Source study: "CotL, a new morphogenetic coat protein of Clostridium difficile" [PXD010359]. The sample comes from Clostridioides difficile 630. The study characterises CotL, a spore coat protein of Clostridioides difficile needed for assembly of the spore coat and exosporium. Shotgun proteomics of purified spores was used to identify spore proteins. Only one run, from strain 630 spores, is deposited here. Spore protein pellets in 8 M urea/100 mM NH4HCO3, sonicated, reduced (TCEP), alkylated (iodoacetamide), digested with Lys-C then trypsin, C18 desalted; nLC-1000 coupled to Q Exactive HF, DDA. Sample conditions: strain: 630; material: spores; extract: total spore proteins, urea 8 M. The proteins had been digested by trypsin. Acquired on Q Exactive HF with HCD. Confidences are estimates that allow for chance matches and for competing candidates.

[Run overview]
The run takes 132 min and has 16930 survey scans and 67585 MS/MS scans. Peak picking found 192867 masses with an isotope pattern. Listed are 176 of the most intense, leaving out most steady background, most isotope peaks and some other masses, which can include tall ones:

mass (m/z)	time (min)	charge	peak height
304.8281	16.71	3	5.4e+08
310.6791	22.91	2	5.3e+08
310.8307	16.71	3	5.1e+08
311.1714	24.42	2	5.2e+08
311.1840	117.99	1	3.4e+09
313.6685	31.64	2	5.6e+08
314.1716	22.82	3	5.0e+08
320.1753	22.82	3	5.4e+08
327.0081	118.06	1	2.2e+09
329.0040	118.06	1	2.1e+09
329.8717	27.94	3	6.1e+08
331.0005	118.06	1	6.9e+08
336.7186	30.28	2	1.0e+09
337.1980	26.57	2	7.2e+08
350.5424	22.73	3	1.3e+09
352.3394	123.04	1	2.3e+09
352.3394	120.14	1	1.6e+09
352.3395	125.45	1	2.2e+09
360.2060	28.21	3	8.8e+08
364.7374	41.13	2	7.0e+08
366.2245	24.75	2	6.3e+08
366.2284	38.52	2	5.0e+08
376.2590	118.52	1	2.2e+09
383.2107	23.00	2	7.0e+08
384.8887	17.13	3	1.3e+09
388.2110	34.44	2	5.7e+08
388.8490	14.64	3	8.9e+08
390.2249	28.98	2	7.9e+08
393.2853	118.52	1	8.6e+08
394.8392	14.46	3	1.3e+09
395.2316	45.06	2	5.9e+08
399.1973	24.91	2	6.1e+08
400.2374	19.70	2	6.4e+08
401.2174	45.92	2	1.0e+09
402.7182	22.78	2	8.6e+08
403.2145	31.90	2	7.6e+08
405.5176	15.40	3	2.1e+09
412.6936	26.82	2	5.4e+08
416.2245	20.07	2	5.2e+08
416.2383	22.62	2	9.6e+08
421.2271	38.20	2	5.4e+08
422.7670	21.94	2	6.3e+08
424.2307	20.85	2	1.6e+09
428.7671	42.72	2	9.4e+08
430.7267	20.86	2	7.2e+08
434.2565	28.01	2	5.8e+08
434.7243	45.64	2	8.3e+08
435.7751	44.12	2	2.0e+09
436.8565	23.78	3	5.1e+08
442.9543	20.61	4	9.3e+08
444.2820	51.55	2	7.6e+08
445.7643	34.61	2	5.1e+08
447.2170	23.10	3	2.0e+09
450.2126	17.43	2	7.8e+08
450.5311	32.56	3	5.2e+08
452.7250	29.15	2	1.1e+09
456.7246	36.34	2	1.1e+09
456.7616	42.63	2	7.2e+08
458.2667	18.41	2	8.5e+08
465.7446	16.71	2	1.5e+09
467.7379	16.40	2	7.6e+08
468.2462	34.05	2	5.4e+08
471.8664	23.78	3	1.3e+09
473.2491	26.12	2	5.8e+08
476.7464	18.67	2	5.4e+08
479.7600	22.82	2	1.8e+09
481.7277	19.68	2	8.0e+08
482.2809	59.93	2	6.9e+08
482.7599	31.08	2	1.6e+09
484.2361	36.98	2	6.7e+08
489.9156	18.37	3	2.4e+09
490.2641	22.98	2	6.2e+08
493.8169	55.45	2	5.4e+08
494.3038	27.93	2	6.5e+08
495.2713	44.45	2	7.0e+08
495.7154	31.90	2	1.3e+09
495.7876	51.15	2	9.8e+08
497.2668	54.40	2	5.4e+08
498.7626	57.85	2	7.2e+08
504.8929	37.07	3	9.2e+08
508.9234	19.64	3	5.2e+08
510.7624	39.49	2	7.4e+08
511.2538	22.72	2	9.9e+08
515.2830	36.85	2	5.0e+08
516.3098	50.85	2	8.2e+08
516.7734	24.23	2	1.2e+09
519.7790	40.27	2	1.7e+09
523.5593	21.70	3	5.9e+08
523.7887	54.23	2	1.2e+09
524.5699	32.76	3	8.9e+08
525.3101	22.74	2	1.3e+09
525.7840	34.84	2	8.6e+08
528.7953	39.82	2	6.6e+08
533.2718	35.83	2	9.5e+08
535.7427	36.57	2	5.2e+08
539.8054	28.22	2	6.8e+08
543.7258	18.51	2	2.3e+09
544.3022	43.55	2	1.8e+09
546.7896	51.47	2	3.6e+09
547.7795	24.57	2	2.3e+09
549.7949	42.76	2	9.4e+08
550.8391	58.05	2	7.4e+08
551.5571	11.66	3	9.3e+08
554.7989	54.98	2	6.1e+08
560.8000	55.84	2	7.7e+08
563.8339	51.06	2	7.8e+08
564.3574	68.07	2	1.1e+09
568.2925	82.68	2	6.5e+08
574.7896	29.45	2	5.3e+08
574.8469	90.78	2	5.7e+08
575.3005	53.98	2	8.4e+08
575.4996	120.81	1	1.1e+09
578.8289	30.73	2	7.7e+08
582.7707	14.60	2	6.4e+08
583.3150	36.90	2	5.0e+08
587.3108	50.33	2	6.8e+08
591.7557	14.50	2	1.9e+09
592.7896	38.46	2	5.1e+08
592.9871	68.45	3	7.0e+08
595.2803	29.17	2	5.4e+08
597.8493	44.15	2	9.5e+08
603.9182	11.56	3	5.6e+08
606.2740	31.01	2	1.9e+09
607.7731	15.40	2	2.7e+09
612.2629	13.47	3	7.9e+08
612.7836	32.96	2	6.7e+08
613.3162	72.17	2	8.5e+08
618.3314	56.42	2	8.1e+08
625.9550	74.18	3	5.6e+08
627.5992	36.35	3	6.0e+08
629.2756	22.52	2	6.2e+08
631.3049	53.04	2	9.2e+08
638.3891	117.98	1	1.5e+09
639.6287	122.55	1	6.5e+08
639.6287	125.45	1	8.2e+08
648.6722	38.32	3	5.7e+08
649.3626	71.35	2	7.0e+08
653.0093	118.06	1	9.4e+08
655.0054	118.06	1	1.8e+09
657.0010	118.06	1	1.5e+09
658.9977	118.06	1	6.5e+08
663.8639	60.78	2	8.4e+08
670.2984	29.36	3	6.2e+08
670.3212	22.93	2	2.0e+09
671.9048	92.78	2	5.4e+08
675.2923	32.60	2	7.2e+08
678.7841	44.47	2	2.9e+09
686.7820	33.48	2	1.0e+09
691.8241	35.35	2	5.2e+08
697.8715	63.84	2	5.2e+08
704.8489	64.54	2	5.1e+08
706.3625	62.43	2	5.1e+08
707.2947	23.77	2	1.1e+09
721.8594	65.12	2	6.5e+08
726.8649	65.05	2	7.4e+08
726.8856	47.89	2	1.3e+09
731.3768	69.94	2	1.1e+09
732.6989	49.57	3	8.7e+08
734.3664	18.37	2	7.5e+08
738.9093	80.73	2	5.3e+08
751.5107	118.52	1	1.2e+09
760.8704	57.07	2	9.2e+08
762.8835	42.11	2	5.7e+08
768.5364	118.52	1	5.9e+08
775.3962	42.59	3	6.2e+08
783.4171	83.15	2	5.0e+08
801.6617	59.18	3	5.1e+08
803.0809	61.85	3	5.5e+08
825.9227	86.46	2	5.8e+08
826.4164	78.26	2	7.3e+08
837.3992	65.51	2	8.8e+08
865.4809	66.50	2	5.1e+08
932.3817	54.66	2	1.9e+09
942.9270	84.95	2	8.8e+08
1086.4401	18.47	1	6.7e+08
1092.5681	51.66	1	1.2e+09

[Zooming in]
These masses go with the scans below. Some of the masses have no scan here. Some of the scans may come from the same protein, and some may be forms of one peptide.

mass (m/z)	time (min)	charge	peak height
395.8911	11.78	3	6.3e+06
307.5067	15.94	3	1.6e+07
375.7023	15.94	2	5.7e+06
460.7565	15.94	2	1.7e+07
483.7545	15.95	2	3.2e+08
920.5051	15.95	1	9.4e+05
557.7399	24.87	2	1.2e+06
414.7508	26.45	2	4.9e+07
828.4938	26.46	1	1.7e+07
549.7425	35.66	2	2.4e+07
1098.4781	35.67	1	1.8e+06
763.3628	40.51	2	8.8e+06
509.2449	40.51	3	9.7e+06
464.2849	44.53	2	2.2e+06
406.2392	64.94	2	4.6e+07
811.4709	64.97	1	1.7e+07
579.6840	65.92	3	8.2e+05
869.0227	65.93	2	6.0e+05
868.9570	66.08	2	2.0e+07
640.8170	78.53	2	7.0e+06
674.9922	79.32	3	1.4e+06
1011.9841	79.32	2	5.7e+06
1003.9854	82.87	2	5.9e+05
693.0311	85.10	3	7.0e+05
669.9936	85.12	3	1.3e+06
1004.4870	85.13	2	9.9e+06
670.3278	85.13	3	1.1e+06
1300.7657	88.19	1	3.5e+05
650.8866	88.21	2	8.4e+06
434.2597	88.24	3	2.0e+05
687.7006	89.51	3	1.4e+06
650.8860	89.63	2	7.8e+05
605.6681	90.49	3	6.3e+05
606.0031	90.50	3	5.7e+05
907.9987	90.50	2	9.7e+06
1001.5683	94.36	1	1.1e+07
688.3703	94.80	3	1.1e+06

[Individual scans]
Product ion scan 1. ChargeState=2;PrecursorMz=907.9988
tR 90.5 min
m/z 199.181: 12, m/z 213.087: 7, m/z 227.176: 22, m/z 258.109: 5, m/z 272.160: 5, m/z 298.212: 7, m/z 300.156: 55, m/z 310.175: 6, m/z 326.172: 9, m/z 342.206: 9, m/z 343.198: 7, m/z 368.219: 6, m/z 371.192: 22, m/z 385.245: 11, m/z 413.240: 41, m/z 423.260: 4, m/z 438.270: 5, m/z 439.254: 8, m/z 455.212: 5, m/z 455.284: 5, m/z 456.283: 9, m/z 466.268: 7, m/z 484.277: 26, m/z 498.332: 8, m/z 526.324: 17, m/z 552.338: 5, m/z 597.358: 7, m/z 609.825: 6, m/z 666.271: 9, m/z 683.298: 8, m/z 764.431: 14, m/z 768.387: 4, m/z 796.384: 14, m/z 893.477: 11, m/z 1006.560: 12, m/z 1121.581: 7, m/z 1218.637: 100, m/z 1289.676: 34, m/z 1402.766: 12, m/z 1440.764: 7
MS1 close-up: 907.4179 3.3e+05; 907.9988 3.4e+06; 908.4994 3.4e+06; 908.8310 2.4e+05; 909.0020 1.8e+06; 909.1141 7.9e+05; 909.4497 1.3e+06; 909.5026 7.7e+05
Putative peptide: ADILLAPDIEGGNILYK - 99%
Protein: Phosphate butyryltransferase (ptb, Q18CK4)
Interpreted peaks: 199.181 int(IL-CO), 213.087 int(PD), 227.176 int(IL), 272.160 a3+, 298.212 int(LLA), 300.156 b3+, 310.175 y2+, 326.172 int(PDI), 385.245 a4+, 413.240 b4+, 423.260 y3+, 455.212 int(PDIE), 455.284 int(DILL), 498.332 a5+, 526.324 b5+, 597.358 b6+, 609.825 y11++, 764.431 y7+, 893.477 y8+, 1006.560 y9+, 1121.581 y10+, 1218.637 y11+, 1289.676 y12+, 1402.766 y13+

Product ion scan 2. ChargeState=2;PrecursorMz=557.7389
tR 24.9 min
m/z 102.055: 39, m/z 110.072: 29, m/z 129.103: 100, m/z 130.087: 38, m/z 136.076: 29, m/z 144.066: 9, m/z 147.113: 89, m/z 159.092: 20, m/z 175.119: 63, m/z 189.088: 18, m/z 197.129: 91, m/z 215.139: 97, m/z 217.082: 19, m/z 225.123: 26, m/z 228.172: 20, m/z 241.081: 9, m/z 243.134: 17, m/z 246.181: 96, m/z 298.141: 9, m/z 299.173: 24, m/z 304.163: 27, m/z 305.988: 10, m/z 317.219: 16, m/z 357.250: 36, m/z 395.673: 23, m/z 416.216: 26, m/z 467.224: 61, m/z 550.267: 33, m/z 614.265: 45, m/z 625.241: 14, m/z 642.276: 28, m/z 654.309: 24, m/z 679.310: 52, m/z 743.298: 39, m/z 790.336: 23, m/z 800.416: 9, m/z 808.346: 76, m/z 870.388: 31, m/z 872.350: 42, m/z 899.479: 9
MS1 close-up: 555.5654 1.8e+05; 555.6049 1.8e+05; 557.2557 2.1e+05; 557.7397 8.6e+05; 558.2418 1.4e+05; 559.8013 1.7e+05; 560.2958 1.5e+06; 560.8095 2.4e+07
Putative peptide: ELEEM[+15.9949]YER - 99%
Protein: Phosphate butyryltransferase (ptb, Q18CK4)
Interpreted peaks: 102.055 a1+, 136.076 immonium Y, 175.119 y1+, 215.139 a2+, 225.123 b2-H2O+, 243.134 b2+, 304.163 y2+, 467.224 y3+, 550.267 y4-CH4SO+, 614.265 y4+, 679.310 y5-CH4SO+, 743.298 y5+, 808.346 y6-CH4SO+, 872.350 y6+

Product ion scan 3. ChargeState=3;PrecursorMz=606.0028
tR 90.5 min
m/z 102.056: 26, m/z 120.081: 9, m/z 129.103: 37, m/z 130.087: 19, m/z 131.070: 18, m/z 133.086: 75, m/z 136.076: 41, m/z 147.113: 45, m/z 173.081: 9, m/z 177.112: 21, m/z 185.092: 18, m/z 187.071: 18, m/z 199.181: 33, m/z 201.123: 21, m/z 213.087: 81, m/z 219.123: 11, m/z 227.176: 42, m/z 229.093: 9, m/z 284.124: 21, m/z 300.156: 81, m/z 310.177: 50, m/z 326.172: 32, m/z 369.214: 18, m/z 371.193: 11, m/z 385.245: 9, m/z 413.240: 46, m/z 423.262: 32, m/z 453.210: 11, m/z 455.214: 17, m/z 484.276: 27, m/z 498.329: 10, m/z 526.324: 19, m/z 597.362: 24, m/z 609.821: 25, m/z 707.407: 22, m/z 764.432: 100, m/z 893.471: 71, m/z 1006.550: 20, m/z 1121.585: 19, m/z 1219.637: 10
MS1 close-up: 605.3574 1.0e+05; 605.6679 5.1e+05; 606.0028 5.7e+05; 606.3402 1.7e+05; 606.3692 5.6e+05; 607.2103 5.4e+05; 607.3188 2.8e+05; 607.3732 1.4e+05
Putative peptide: ADILLAPDIEGGNILYK via the M+1 peak - 99%
Protein: Phosphate butyryltransferase (ptb, Q18CK4)
Interpreted peaks: 102.056 immonium E, 129.103 y1-H2O+, 130.087 y1-NH3+, 136.076 immonium Y, 147.113 y1+, 185.092 int(PD-CO), 187.071 b2+, 199.181 int(IL-CO), 213.087 int(PD), 227.176 int(IL), 229.093 int(GGN), 284.124 int(APD), 300.156 b3+, 310.177 y2+, 326.172 int(PDI), 385.245 a4+, 413.240 b4+, 423.262 y3+, 455.214 int(PDIE), 498.329 a5+, 526.324 b5+, 597.362 b6+, 609.821 y11++, 707.407 y6+, 764.432 y7+, 893.471 y8+, 1006.550 y9+, 1121.585 y10+

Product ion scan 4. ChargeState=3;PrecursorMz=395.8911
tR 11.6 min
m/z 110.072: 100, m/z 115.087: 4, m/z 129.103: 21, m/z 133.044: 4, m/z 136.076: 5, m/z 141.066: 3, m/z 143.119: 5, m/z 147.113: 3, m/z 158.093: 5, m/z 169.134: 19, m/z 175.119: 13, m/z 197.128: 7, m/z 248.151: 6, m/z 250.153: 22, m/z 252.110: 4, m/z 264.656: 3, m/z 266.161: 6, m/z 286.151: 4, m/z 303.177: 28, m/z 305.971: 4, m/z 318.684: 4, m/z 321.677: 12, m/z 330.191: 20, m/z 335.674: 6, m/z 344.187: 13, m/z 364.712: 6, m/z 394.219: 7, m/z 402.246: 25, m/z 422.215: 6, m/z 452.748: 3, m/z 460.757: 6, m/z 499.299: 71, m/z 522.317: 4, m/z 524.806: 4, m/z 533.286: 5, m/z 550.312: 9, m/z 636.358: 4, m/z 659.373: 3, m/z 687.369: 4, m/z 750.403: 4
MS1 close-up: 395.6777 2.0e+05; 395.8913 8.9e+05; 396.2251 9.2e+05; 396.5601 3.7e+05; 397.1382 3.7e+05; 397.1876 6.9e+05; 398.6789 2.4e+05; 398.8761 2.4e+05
Putative peptide: HKGINHPVAGR - 99%
Protein: Phosphate butyryltransferase (ptb, Q18CK4)
Interpreted peaks: 110.072 immonium H, 158.093 y1-NH3+, 169.134 int(PV-CO), 175.119 y1+, 197.128 int(PV), 248.151 b2-H2O+, 250.153 y5++, 252.110 int(NH), 266.161 b2+, 286.151 y3-NH3+, 303.177 y3+, 318.684 y6++, 335.674 b6-NH3++, 344.187 b6++, 402.246 y4+, 422.215 int(GINH), 460.757 y9++, 499.299 y5+, 522.317 a5+, 524.806 y10++, 533.286 b5-NH3+, 550.312 b5+, 636.358 y6+, 659.373 a6+, 687.369 b6+, 750.403 y7+

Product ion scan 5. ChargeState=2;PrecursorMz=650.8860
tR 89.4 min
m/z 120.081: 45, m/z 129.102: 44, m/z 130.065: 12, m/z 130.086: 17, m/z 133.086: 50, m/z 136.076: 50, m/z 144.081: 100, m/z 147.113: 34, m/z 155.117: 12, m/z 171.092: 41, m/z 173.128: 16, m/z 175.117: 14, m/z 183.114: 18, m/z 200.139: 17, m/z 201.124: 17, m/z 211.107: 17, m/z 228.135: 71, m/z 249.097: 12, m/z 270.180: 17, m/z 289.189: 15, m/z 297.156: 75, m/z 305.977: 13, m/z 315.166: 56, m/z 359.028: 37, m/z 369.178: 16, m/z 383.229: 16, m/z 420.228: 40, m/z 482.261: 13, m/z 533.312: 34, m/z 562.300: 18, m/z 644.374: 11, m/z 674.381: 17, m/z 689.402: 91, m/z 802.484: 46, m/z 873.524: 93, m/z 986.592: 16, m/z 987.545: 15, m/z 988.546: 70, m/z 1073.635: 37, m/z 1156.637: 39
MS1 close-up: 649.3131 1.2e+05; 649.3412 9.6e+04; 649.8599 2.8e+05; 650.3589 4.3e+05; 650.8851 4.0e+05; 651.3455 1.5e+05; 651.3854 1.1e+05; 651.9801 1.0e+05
Putative peptide: LNSIALGVLMAAK - 99%
Protein: Phosphate butyryltransferase (ptb, Q18CK4)
Interpreted peaks: 129.102 y1-H2O+, 130.086 y1-NH3+, 147.113 y1+, 200.139 a2+, 201.124 y2-NH3+, 211.107 b2-NH3+, 228.135 b2+, 270.180 int(LGV), 289.189 y3+, 297.156 b3-H2O+, 315.166 b3+, 420.228 y4+, 482.261 b5-NH3+, 533.312 y5+, 689.402 y7+, 802.484 y8+, 873.524 y9+, 1073.635 y11+

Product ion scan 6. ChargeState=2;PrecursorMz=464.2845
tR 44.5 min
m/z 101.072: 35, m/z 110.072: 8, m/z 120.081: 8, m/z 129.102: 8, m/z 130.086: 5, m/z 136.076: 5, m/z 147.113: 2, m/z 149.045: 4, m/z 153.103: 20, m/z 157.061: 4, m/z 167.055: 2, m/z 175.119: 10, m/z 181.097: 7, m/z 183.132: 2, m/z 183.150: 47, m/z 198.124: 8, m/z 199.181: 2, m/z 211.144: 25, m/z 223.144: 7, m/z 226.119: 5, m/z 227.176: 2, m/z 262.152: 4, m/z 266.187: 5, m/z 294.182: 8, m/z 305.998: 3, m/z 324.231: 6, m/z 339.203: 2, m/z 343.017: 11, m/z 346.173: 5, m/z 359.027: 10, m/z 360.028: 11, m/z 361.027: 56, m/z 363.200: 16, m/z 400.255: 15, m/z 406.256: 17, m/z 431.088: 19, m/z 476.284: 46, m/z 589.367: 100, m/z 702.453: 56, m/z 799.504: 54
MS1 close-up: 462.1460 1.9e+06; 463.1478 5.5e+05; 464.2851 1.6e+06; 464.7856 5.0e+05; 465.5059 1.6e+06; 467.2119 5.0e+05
Putative peptide: [+57.0215]-APIILTSR - 90%
Protein: Phosphate butyryltransferase (ptb, Q18CK4)
Interpreted peaks: 101.072 a1+, 175.119 y1+, 183.150 int(PI-CO), 198.124 a2+, 199.181 int(II-CO), 211.144 int(PI), 226.119 b2+, 227.176 int(II), 262.152 y2+, 324.231 int(PII), 339.203 b3+, 346.173 y3-NH3+, 363.200 y3+, 400.255 y7++, 476.284 y4+, 589.367 y5+, 702.453 y6+, 799.504 y7+

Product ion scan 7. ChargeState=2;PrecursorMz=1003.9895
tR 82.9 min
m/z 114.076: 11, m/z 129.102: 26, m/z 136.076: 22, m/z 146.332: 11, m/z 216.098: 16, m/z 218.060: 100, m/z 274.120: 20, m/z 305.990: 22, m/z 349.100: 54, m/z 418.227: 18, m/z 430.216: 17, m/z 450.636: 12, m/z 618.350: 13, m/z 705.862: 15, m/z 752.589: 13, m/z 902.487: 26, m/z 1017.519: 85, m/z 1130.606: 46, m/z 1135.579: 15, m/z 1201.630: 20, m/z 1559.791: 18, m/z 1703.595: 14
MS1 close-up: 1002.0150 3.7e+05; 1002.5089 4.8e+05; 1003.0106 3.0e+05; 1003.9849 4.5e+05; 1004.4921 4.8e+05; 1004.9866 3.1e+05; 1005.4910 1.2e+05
Putative peptide: GC[+57.0215]MVGGPFAIDNAVSLEAAK - 90%
Protein: Phosphate butyryltransferase (ptb, Q18CK4)
Interpreted peaks: 129.102 y1-H2O+, 218.060 b2+, 349.100 b3+, 418.227 y4+, 618.350 y6+, 902.487 y9+, 1017.519 y10+, 1130.606 y11+, 1201.630 y12+, 1559.791 y16+

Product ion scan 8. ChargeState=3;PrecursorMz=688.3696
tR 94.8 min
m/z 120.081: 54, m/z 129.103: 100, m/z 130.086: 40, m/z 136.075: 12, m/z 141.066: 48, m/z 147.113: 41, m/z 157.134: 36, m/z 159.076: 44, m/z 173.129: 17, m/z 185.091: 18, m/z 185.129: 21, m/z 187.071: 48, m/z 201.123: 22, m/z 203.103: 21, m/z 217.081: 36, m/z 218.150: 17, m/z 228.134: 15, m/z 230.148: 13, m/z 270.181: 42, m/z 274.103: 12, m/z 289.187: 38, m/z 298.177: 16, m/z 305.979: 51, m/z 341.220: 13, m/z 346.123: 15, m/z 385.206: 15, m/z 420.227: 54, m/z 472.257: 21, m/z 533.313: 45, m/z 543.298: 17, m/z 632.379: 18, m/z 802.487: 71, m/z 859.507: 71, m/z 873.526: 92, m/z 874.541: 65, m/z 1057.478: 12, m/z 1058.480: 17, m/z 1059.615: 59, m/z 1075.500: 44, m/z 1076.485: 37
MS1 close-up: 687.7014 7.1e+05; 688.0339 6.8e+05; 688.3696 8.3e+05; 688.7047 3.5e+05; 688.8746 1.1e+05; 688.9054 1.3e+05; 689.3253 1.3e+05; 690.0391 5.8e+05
Putative peptide: ADSEETKLNSIALGVLMAAK via the M+2 peak - 99%
Protein: Phosphate butyryltransferase (ptb, Q18CK4)
Interpreted peaks: 129.103 y1-H2O+, 130.086 y1-NH3+, 147.113 y1+, 157.134 int(IA-CO), 159.076 a2+, 185.129 int(IA), 187.071 b2+, 201.123 y2-NH3+, 217.081 int(SE), 218.150 y2+, 228.134 int(LN), 230.148 int(TK), 270.181 int(LGV), 274.103 b3+, 289.187 y3+, 341.220 int(ALGV), 346.123 int(SEE), 420.227 y4+, 533.313 y5+, 632.379 y6+, 802.487 y8+, 873.526 y9+, 1057.478 b10-H2O+, 1058.480 b10-H2O+ isotope, 1075.500 b10+

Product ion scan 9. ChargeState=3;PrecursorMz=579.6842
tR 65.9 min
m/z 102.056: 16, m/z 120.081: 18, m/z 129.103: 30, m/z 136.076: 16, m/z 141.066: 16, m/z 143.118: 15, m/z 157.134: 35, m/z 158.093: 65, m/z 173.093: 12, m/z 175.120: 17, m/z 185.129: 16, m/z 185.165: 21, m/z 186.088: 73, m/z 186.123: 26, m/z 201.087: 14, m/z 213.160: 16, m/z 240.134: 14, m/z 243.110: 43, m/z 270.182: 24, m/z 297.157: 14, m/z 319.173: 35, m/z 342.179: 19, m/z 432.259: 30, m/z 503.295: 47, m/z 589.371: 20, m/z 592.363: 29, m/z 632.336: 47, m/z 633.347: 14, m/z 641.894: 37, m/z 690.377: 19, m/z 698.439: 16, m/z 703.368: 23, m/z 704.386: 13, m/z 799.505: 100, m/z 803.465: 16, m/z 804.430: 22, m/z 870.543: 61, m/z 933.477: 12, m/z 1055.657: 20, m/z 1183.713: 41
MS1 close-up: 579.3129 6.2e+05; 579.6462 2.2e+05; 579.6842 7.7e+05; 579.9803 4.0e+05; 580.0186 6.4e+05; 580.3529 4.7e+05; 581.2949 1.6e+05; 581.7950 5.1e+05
Compared with scan 6, this peptide measures about 809.48 Da heavier. Recurring here: that scan's y1+, y5+ and y7+.
Putative peptide: NAGVIVGAK[+57.0215]APIILTSR - 90%
Protein: Phosphate butyryltransferase (ptb, Q18CK4)
Interpreted peaks: 158.093 a2+, 175.120 y1+, 185.165 int(VI-CO), 186.088 b2+, 213.160 int(VI), 243.110 b3+, 270.182 int(GVI), 342.179 b4+, 589.371 y5+, 592.363 y11++, 641.894 y12++, 698.439 y13++, 799.505 y7+, 870.543 y8+, 1055.657 y9+, 1183.713 y11+

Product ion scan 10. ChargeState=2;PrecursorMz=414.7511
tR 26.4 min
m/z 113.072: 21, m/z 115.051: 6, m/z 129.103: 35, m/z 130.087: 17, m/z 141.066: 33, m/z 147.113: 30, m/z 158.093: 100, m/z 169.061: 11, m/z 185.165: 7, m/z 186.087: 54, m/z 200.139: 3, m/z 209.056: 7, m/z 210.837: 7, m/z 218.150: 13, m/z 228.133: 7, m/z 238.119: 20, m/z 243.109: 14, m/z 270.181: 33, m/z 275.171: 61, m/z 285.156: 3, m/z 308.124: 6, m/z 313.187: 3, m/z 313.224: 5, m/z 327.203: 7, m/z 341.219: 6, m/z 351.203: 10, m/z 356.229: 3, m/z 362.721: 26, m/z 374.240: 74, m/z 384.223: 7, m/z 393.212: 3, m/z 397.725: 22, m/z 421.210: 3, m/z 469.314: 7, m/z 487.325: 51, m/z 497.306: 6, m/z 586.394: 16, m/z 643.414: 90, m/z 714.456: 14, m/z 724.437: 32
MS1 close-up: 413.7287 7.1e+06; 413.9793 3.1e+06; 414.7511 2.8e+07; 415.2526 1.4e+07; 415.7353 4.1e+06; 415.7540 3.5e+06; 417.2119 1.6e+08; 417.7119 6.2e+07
Compared with scan 9, this peptide measures about 908.54 Da lighter. Shared peaks include that scan's b2+ and b3+. Moved by the same mass: scan 9's y9+ to 147.113 (y1+ here), y11+ to 275.171 (y3+ here).
Putative peptide: NAGVIVGAK - 99%
Protein: Phosphate butyryltransferase (ptb, Q18CK4)
Interpreted peaks: 129.103 y1-H2O+, 130.087 y1-NH3+, 147.113 y1+, 158.093 a2+, 169.061 b2-NH3+, 186.087 b2+, 200.139 y2-H2O+, 218.150 y2+, 228.133 int(AGV), 243.109 b3+, 270.181 int(GVI), 275.171 y3+, 341.219 int(AGVI), 356.229 y4-H2O+, 374.240 y4+, 487.325 y5+, 586.394 y6+, 643.414 y7+, 714.456 y8+

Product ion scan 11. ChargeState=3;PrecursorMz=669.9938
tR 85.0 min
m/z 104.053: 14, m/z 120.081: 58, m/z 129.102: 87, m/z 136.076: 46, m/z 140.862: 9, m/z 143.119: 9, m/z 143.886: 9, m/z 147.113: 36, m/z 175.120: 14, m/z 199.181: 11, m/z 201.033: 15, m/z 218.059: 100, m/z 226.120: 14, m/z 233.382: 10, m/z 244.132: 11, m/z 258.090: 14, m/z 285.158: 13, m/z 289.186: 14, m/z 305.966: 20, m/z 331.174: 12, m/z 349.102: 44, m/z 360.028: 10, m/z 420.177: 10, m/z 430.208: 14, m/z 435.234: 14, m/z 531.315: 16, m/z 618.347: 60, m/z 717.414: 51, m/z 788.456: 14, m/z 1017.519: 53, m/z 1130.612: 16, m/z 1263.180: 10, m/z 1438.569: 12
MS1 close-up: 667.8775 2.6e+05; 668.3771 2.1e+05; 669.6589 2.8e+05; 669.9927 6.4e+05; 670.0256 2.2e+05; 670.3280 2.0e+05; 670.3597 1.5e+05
Putative peptide: GC[+57.0215]MVGGPFAIDNAVSLEAAK via the M+1 peak - 99%
Protein: Phosphate butyryltransferase (ptb, Q18CK4)
Interpreted peaks: 104.053 immonium M, 120.081 immonium F, 129.102 y1-H2O+, 147.113 y1+, 218.059 b2+, 285.158 int(NAV), 289.186 y3+, 349.102 b3+, 531.315 y5+, 618.347 y6+, 717.414 y7+, 788.456 y8+, 1017.519 y10+, 1130.612 y11+

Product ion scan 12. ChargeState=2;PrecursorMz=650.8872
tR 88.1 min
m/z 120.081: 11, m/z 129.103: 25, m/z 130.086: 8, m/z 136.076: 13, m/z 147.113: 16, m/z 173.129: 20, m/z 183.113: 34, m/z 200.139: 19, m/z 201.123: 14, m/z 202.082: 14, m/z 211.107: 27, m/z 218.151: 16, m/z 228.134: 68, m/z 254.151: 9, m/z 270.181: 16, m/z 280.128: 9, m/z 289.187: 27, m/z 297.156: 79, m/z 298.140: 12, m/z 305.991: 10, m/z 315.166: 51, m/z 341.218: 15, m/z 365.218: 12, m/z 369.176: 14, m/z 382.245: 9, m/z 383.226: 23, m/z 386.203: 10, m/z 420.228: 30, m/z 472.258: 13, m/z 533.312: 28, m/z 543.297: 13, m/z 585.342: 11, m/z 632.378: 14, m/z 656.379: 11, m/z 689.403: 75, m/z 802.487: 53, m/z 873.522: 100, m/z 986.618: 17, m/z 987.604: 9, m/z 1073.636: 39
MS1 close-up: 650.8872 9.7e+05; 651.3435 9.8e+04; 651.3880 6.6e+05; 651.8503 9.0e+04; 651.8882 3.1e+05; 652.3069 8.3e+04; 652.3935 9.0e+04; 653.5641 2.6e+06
The same precursor as scan 5. Recurring here: scan 5's y1+, y3+, y4+, y5+, y7+, y8+, y9+ and y11+.
Putative peptide: LNSIALGVLMAAK - 99%
Protein: Phosphate butyryltransferase (ptb, Q18CK4)
Interpreted peaks: 129.103 y1-H2O+, 130.086 y1-NH3+, 147.113 y1+, 200.139 a2+, 201.123 y2-NH3+, 202.082 int(NS), 211.107 b2-NH3+, 218.151 y2+, 228.134 b2+, 270.181 int(LGV), 289.187 y3+, 297.156 b3-H2O+, 298.140 b3-NH3+, 315.166 b3+, 341.218 int(ALGV), 386.203 int(NSIA), 420.228 y4+, 533.312 y5+, 585.342 y12-H2O++, 632.378 y6+, 689.403 y7+, 802.487 y8+, 873.522 y9+, 1073.636 y11+

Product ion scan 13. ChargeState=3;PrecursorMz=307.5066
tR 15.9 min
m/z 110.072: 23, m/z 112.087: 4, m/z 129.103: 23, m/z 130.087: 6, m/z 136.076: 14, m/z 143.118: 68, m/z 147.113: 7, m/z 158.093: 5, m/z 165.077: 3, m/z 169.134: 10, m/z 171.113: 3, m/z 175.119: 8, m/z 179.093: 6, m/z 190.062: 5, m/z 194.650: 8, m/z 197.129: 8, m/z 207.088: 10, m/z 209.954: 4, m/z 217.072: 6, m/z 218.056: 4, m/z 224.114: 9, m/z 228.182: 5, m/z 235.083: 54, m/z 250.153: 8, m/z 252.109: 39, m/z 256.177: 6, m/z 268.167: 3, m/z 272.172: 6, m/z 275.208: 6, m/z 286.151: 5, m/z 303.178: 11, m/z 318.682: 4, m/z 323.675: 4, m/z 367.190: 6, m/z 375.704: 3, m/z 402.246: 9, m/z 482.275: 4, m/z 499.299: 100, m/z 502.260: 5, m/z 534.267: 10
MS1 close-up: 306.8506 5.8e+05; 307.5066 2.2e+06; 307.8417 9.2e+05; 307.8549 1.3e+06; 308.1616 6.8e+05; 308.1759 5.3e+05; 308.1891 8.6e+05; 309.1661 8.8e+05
Compared with scan 4, this peptide measures about 265.15 Da lighter. Shared peaks include scan 4's y1+, y3+, y4+, y5+, y5++ and y6++.
Putative peptide: GINHPVAGR - 99%
Protein: Phosphate butyryltransferase (ptb, Q18CK4)
Interpreted peaks: 110.072 immonium H, 112.087 immonium R-NH3, 143.118 a2+, 158.093 y1-NH3+, 169.134 int(PV-CO), 171.113 b2+, 175.119 y1+, 197.129 int(PV), 224.114 int(NH-CO), 250.153 y5++, 252.109 int(NH), 268.167 int(PVA), 286.151 y3-NH3+, 303.178 y3+, 318.682 y6++, 367.190 y7-NH3++, 375.704 y7++, 402.246 y4+, 482.275 y5-NH3+, 499.299 y5+

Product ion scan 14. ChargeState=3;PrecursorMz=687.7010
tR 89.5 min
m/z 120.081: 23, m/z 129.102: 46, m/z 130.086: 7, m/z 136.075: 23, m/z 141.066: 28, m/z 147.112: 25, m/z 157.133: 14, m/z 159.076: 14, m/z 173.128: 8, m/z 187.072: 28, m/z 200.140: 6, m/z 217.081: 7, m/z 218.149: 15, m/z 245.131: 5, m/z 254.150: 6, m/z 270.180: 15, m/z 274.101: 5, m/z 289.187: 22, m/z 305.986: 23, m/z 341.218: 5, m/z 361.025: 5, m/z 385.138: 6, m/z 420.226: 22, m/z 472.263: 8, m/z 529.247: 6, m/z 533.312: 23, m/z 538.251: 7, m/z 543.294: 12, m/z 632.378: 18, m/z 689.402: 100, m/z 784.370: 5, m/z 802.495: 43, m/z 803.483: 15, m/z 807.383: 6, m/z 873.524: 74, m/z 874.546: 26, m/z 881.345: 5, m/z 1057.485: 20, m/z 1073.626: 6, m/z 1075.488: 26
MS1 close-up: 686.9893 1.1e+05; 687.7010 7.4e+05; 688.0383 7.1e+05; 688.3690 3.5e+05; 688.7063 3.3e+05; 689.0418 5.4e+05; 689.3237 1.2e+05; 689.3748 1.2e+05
Relative to scan 12, this peptide measures about 760.32 Da heavier. Shared peaks include scan 12's y3+, y4+, y5+, y6+, y7+, y8+, y9+ and y11+. Moved by the same mass: that scan's b3+ to 1075.488 (b10+ here).
Putative peptide: ADSEETKLNSIALGVLMAAK - 99%
Protein: Phosphate butyryltransferase (ptb, Q18CK4)
Interpreted peaks: 129.102 y1-H2O+, 130.086 y1-NH3+, 147.112 y1+, 159.076 a2+, 187.072 b2+, 200.140 y2-H2O+, 217.081 int(SE), 218.149 y2+, 245.131 int(LM), 270.180 int(LGV), 274.101 b3+, 289.187 y3+, 341.218 int(ALGV), 385.138 b4-H2O+, 420.226 y4+, 529.247 b10-H2O++, 533.312 y5+, 538.251 b10++, 632.378 y6+, 689.402 y7+, 802.495 y8+, 873.524 y9+, 1057.485 b10-H2O+, 1073.626 y11+, 1075.488 b10+

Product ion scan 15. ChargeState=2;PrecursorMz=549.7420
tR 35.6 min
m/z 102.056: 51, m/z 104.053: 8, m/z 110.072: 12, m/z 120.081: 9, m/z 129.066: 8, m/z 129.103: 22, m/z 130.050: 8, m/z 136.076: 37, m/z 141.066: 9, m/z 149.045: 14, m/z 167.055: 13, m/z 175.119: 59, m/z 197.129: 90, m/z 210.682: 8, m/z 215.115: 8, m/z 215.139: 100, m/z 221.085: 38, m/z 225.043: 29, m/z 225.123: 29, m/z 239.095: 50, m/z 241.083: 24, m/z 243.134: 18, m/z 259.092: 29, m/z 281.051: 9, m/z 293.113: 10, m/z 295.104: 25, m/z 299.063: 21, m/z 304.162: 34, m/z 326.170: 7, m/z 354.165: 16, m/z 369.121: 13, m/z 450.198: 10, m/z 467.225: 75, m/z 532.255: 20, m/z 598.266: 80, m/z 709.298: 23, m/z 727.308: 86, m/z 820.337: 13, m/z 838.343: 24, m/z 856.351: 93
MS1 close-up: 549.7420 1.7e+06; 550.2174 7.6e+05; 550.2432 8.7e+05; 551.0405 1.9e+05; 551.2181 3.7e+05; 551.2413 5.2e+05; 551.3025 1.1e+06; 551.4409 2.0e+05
Compared with scan 2, the neutral mass is about 15.99 Da lighter. Recurring here: that scan's b2+, y1+, y2+ and y3+. Moved by the same mass: that scan's y4+ to 598.266, y5+ to 727.308, y6+ to 856.351.
Putative peptide: ELEEMYER - 99%
Protein: Phosphate butyryltransferase (ptb, Q18CK4)
Interpreted peaks: 102.056 a1+, 104.053 immonium M, 136.076 immonium Y, 175.119 y1+, 215.139 a2+, 225.123 b2-H2O+, 241.083 int(EE-H2O), 243.134 b2+, 259.092 int(EE), 293.113 int(YE), 304.162 y2+, 354.165 b3-H2O+, 450.198 y3-NH3+, 467.225 y3+, 598.266 y4+, 709.298 y5-H2O+, 727.308 y5+, 838.343 y6-H2O+, 856.351 y6+

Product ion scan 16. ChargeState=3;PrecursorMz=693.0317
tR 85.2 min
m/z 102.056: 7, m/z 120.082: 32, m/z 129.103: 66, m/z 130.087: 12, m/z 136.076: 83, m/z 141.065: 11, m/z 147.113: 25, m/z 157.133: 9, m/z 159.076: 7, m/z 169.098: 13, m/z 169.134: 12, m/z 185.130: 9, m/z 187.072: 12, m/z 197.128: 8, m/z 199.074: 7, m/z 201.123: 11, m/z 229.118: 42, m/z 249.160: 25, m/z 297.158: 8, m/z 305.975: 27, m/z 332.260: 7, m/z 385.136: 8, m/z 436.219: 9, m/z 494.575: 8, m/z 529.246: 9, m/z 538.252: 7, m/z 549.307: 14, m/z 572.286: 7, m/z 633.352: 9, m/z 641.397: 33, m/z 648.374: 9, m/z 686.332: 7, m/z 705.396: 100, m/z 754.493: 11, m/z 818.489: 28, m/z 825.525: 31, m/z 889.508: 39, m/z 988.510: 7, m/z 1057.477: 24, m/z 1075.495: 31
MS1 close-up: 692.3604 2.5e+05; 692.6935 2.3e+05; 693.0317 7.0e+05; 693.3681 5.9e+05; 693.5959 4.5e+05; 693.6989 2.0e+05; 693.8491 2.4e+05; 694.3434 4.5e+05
Compared with scan 14, the neutral mass is about 15.99 Da heavier. The peaks in common include scan 14's b2+, b10+, b10++ and y1+. Shifted by that mass: that scan's y4+ to 436.219, y5+ to 549.307, y6+ to 648.374, y7+ to 705.396, y8+ to 818.489.
Putative peptide: ADSEETKLNSIALGVLM[+15.9949]AAK - 90%
Protein: Phosphate butyryltransferase (ptb, Q18CK4)
Interpreted peaks: 102.056 immonium E, 129.103 y1-H2O+, 130.087 y1-NH3+, 147.113 y1+, 157.133 int(IA-CO), 159.076 a2+, 185.130 int(IA), 187.072 b2+, 201.123 y2-NH3+, 385.136 b4-H2O+, 436.219 y4+, 529.246 b10-H2O++, 538.252 b10++, 549.307 y5+, 641.397 y7-CH4SO+, 648.374 y6+, 705.396 y7+, 818.489 y8+, 825.525 y9-CH4SO+, 889.508 y9+, 1057.477 b10-H2O+, 1075.495 b10+

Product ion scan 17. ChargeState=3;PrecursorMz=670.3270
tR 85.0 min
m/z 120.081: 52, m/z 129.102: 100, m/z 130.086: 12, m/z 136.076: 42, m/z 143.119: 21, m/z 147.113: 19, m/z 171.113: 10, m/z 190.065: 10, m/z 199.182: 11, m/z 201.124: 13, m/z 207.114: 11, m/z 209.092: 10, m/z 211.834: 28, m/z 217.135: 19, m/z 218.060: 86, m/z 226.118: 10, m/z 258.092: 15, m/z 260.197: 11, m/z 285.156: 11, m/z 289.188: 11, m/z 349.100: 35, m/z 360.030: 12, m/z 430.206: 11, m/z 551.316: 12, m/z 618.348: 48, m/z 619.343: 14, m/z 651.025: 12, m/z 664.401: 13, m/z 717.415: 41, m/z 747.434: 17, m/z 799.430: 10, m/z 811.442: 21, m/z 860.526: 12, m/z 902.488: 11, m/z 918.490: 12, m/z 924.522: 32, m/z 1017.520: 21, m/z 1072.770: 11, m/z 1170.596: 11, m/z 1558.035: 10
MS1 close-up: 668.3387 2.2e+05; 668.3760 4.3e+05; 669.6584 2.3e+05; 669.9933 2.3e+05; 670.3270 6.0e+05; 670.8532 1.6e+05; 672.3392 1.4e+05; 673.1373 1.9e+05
Putative peptide: GC[+57.0215]MVGGPFAIDNAVSLEAAK via the M+2 peak - 90%
Protein: Phosphate butyryltransferase (ptb, Q18CK4)
Interpreted peaks: 120.081 immonium F, 129.102 y1-H2O+, 130.086 y1-NH3+, 143.119 int(AV-CO), 147.113 y1+, 171.113 int(AV), 190.065 a2+, 201.124 y2-NH3+, 218.060 b2+, 285.156 int(NAV), 289.188 y3+, 349.100 b3+, 618.348 y6+, 717.415 y7+, 902.488 y9+, 1017.520 y10+

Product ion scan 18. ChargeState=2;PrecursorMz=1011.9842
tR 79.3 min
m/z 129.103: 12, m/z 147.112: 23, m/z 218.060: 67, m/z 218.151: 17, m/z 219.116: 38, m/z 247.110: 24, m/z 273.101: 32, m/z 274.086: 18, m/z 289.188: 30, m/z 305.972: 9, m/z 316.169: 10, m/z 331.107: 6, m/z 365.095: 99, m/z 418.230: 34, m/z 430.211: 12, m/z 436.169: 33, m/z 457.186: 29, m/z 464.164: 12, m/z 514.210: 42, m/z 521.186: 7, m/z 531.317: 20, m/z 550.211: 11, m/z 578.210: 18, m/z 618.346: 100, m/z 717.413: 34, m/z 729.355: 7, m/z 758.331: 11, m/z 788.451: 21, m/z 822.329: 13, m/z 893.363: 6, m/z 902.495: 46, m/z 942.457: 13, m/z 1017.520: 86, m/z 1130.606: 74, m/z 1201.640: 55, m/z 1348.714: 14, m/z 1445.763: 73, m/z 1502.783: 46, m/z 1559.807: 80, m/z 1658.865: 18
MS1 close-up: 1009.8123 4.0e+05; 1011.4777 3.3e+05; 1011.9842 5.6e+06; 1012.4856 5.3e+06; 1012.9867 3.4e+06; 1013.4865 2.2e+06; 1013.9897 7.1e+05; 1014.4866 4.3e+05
Compared with scan 7, the neutral mass is about 15.99 Da heavier. Recurring here: that scan's b2+, y4+, y6+, y9+, y10+, y11+, y12+ and y16+. Moved by the same mass: that scan's b3+ to 365.095.
Putative peptide: GC[+57.0215]M[+15.9949]VGGPFAIDNAVSLEAAK - 99%
Protein: Phosphate butyryltransferase (ptb, Q18CK4)
Interpreted peaks: 129.103 y1-H2O+, 147.112 y1+, 218.060 b2+, 218.151 y2+, 219.116 int(M[+15.9949]V-CO), 247.110 int(M[+15.9949]V), 289.188 y3+, 365.095 b3+, 418.230 y4+, 436.169 a4+, 457.186 b5-CH4SO+, 464.164 b4+, 514.210 b6-CH4SO+, 521.186 b5+, 531.317 y5+, 550.211 a6+, 578.210 b6+, 618.346 y6+, 717.413 y7+, 758.331 b8-CH4SO+, 788.451 y8+, 822.329 b8+, 893.363 b9+, 902.495 y9+, 942.457 b10-CH4SO+, 1017.520 y10+, 1130.606 y11+, 1201.640 y12+, 1348.714 y13+, 1445.763 y14+, 1502.783 y15+, 1559.807 y16+, 1658.865 y17+

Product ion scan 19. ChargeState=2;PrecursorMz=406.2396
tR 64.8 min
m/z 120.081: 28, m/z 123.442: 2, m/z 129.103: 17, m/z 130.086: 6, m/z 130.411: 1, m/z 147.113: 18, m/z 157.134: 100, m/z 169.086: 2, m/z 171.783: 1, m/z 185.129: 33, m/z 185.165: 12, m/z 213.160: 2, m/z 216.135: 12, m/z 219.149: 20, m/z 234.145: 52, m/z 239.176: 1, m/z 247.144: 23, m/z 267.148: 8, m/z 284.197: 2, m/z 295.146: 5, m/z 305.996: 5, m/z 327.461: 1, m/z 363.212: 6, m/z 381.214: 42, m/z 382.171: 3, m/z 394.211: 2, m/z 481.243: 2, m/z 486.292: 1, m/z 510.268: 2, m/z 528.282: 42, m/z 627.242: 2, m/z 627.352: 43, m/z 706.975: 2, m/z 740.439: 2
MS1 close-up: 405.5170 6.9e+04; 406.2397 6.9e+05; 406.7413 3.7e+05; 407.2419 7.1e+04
Putative peptide: ALVFFSK - 99%
Protein: Phosphate butyryltransferase (ptb, Q18CK4)
Interpreted peaks: 120.081 immonium F, 129.103 y1-H2O+, 130.086 y1-NH3+, 147.113 y1+, 157.134 a2+, 185.129 b2+, 185.165 int(LV-CO), 213.160 int(LV), 216.135 y2-H2O+, 219.149 int(VF-CO), 234.145 y2+, 247.144 int(VF), 267.148 int(FF-CO), 284.197 b3+, 295.146 int(FF), 381.214 y3+, 394.211 int(VFF), 481.243 int(VFFS), 510.268 y4-H2O+, 528.282 y4+, 627.352 y5+, 740.439 y6+

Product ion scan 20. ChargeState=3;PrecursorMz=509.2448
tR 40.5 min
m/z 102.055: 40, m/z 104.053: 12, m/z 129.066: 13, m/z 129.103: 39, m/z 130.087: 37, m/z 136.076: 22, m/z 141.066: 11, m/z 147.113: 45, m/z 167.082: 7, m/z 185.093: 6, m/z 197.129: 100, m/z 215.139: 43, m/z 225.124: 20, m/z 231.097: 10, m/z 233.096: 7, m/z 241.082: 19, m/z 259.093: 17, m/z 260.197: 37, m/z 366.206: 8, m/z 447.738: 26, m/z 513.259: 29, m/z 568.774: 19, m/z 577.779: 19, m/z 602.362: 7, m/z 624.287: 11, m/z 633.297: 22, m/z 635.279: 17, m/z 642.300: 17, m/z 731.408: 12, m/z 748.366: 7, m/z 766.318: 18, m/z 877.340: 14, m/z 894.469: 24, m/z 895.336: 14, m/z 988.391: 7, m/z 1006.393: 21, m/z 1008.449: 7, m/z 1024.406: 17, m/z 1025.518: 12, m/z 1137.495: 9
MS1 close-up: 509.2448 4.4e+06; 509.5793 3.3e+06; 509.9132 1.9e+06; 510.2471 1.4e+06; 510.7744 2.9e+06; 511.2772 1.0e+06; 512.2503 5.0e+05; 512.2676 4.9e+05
Against scan 15, this peptide measures about 427.24 Da heavier. Moved by the same mass: scan 15's y1+ to 602.362 (y5+ here), y2+ to 731.408 (y6+ here), y3+ to 894.469 (y7+ here), y4+ to 1025.518 (y8+ here).
Putative peptide: ELEEMYERGEIK - 99%
Protein: Phosphate butyryltransferase (ptb, Q18CK4)
Interpreted peaks: 102.055 a1+, 104.053 immonium M, 129.103 y1-H2O+, 130.087 y1-NH3+, 136.076 immonium Y, 147.113 y1+, 215.139 a2+, 225.124 b2-H2O+, 231.097 int(EE-CO), 241.082 int(EE-H2O), 259.093 int(EE), 260.197 y2+, 366.206 y6++, 447.738 y7++, 513.259 y8++, 568.774 y9-H2O++, 577.779 y9++, 602.362 y5+, 633.297 y10-H2O++, 642.300 y10++, 731.408 y6+, 894.469 y7+, 1025.518 y8+, 1137.495 b9+

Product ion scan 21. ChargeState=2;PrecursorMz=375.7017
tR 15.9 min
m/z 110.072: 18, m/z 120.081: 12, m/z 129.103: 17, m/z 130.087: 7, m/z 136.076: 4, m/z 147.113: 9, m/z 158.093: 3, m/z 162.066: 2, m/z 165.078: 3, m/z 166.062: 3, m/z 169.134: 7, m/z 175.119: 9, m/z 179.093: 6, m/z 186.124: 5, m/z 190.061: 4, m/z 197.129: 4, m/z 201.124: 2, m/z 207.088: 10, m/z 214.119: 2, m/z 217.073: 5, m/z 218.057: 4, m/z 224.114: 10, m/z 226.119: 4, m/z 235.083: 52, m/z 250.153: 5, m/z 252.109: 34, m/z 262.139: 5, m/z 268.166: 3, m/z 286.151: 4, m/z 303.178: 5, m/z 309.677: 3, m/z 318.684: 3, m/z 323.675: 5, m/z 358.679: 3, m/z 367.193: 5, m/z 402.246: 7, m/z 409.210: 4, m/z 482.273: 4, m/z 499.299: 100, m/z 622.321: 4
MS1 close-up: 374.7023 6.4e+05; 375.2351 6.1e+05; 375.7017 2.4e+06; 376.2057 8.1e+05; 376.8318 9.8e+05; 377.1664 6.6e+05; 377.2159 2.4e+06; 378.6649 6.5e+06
Compared with scan 13, the neutral mass is about 170.11 Da lighter. The two peak together, so the shorter may have broken off the longer in the ion source. Shared peaks include scan 13's y1+, y3+, y4+, y5+, y5++ and y6++.
Putative peptide: NHPVAGR - 99%
Protein: Phosphate butyryltransferase (ptb, Q18CK4)
Interpreted peaks: 110.072 immonium H, 158.093 y1-NH3+, 169.134 int(PV-CO), 175.119 y1+, 197.129 int(PV), 224.114 a2+, 235.083 b2-NH3+, 250.153 y5++, 252.109 b2+, 268.166 int(PVA), 286.151 y3-NH3+, 303.178 y3+, 318.684 y6++, 367.193 parent-NH3++, 402.246 y4+, 482.273 y5-NH3+, 499.299 y5+

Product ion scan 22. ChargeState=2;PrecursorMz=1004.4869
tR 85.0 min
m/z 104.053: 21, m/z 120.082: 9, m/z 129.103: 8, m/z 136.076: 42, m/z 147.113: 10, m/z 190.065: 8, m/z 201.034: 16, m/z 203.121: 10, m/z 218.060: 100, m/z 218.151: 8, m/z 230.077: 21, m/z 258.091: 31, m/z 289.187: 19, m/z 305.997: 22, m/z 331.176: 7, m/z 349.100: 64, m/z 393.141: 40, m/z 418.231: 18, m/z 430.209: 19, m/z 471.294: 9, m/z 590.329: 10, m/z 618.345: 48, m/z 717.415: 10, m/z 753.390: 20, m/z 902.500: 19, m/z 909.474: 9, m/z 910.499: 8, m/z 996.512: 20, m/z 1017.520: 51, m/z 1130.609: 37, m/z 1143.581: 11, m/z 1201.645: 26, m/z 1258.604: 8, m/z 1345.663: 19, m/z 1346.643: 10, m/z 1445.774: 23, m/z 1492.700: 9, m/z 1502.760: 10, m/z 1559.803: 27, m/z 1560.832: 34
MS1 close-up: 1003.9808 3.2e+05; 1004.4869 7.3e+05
Putative peptide: GC[+57.0215]MVGGPFAIDNAVSLEAAK via the M+1 peak - 99%
Protein: Phosphate butyryltransferase (ptb, Q18CK4)
Interpreted peaks: 104.053 immonium M, 120.082 immonium F, 129.103 y1-H2O+, 147.113 y1+, 190.065 a2+, 218.060 b2+, 218.151 y2+, 230.077 int(DN), 289.187 y3+, 349.100 b3+, 418.231 y4+, 618.345 y6+, 717.415 y7+, 902.500 y9+, 1017.520 y10+, 1130.609 y11+, 1201.645 y12+, 1445.774 y14+, 1559.803 y16+

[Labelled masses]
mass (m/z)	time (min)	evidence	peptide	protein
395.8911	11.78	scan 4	HKGINHPVAGR	ptb
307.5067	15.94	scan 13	GINHPVAGR	ptb
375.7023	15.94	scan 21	NHPVAGR	ptb
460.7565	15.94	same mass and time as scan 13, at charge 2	GINHPVAGR	ptb
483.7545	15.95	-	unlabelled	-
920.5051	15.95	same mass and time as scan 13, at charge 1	GINHPVAGR	ptb
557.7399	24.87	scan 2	ELEEM[+15.9949]YER	ptb
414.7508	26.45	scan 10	NAGVIVGAK	ptb
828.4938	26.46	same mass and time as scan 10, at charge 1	NAGVIVGAK	ptb
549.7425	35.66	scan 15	ELEEMYER	ptb
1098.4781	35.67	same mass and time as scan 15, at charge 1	ELEEMYER	ptb
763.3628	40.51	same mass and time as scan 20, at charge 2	ELEEMYERGEIK	ptb
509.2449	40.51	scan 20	ELEEMYERGEIK	ptb
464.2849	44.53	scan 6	[+57.0215]-APIILTSR	ptb
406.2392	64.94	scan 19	ALVFFSK	ptb
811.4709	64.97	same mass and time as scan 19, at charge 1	ALVFFSK	ptb
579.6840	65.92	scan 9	NAGVIVGAK[+57.0215]APIILTSR	ptb
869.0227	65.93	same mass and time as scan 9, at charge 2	NAGVIVGAK[+57.0215]APIILTSR	ptb
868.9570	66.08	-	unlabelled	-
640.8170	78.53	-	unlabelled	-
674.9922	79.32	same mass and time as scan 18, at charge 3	GC[+57.0215]M[+15.9949]VGGPFAIDNAVSLEAAK	ptb
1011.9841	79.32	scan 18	GC[+57.0215]M[+15.9949]VGGPFAIDNAVSLEAAK	ptb
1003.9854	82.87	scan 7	GC[+57.0215]MVGGPFAIDNAVSLEAAK	ptb
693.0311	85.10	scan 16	ADSEETKLNSIALGVLM[+15.9949]AAK	ptb
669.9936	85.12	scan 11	GC[+57.0215]MVGGPFAIDNAVSLEAAK via the M+1 peak	ptb
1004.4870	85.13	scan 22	GC[+57.0215]MVGGPFAIDNAVSLEAAK via the M+1 peak	ptb
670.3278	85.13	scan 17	GC[+57.0215]MVGGPFAIDNAVSLEAAK via the M+2 peak	ptb
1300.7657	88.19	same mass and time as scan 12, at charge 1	LNSIALGVLMAAK	ptb
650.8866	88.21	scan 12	LNSIALGVLMAAK	ptb
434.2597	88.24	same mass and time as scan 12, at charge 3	LNSIALGVLMAAK	ptb
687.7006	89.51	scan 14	ADSEETKLNSIALGVLMAAK	ptb
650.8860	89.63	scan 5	LNSIALGVLMAAK	ptb
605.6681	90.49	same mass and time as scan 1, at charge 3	ADILLAPDIEGGNILYK	ptb
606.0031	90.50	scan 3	ADILLAPDIEGGNILYK via the M+1 peak	ptb
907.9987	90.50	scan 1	ADILLAPDIEGGNILYK	ptb
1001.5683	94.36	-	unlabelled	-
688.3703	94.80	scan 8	ADSEETKLNSIALGVLMAAK via the M+2 peak	ptb

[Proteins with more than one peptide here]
- Scans 1, 2, 3, 4, 5, 6, 7, 8, 9, 10, 11, 12, 13, 14, 15, 16, 17, 18, 19, 20, 21 and 22: 13 peptides of Phosphate butyryltransferase (ptb, Q18CK4). These scans cover residues 194-260 and 263-299 of its 300 residues.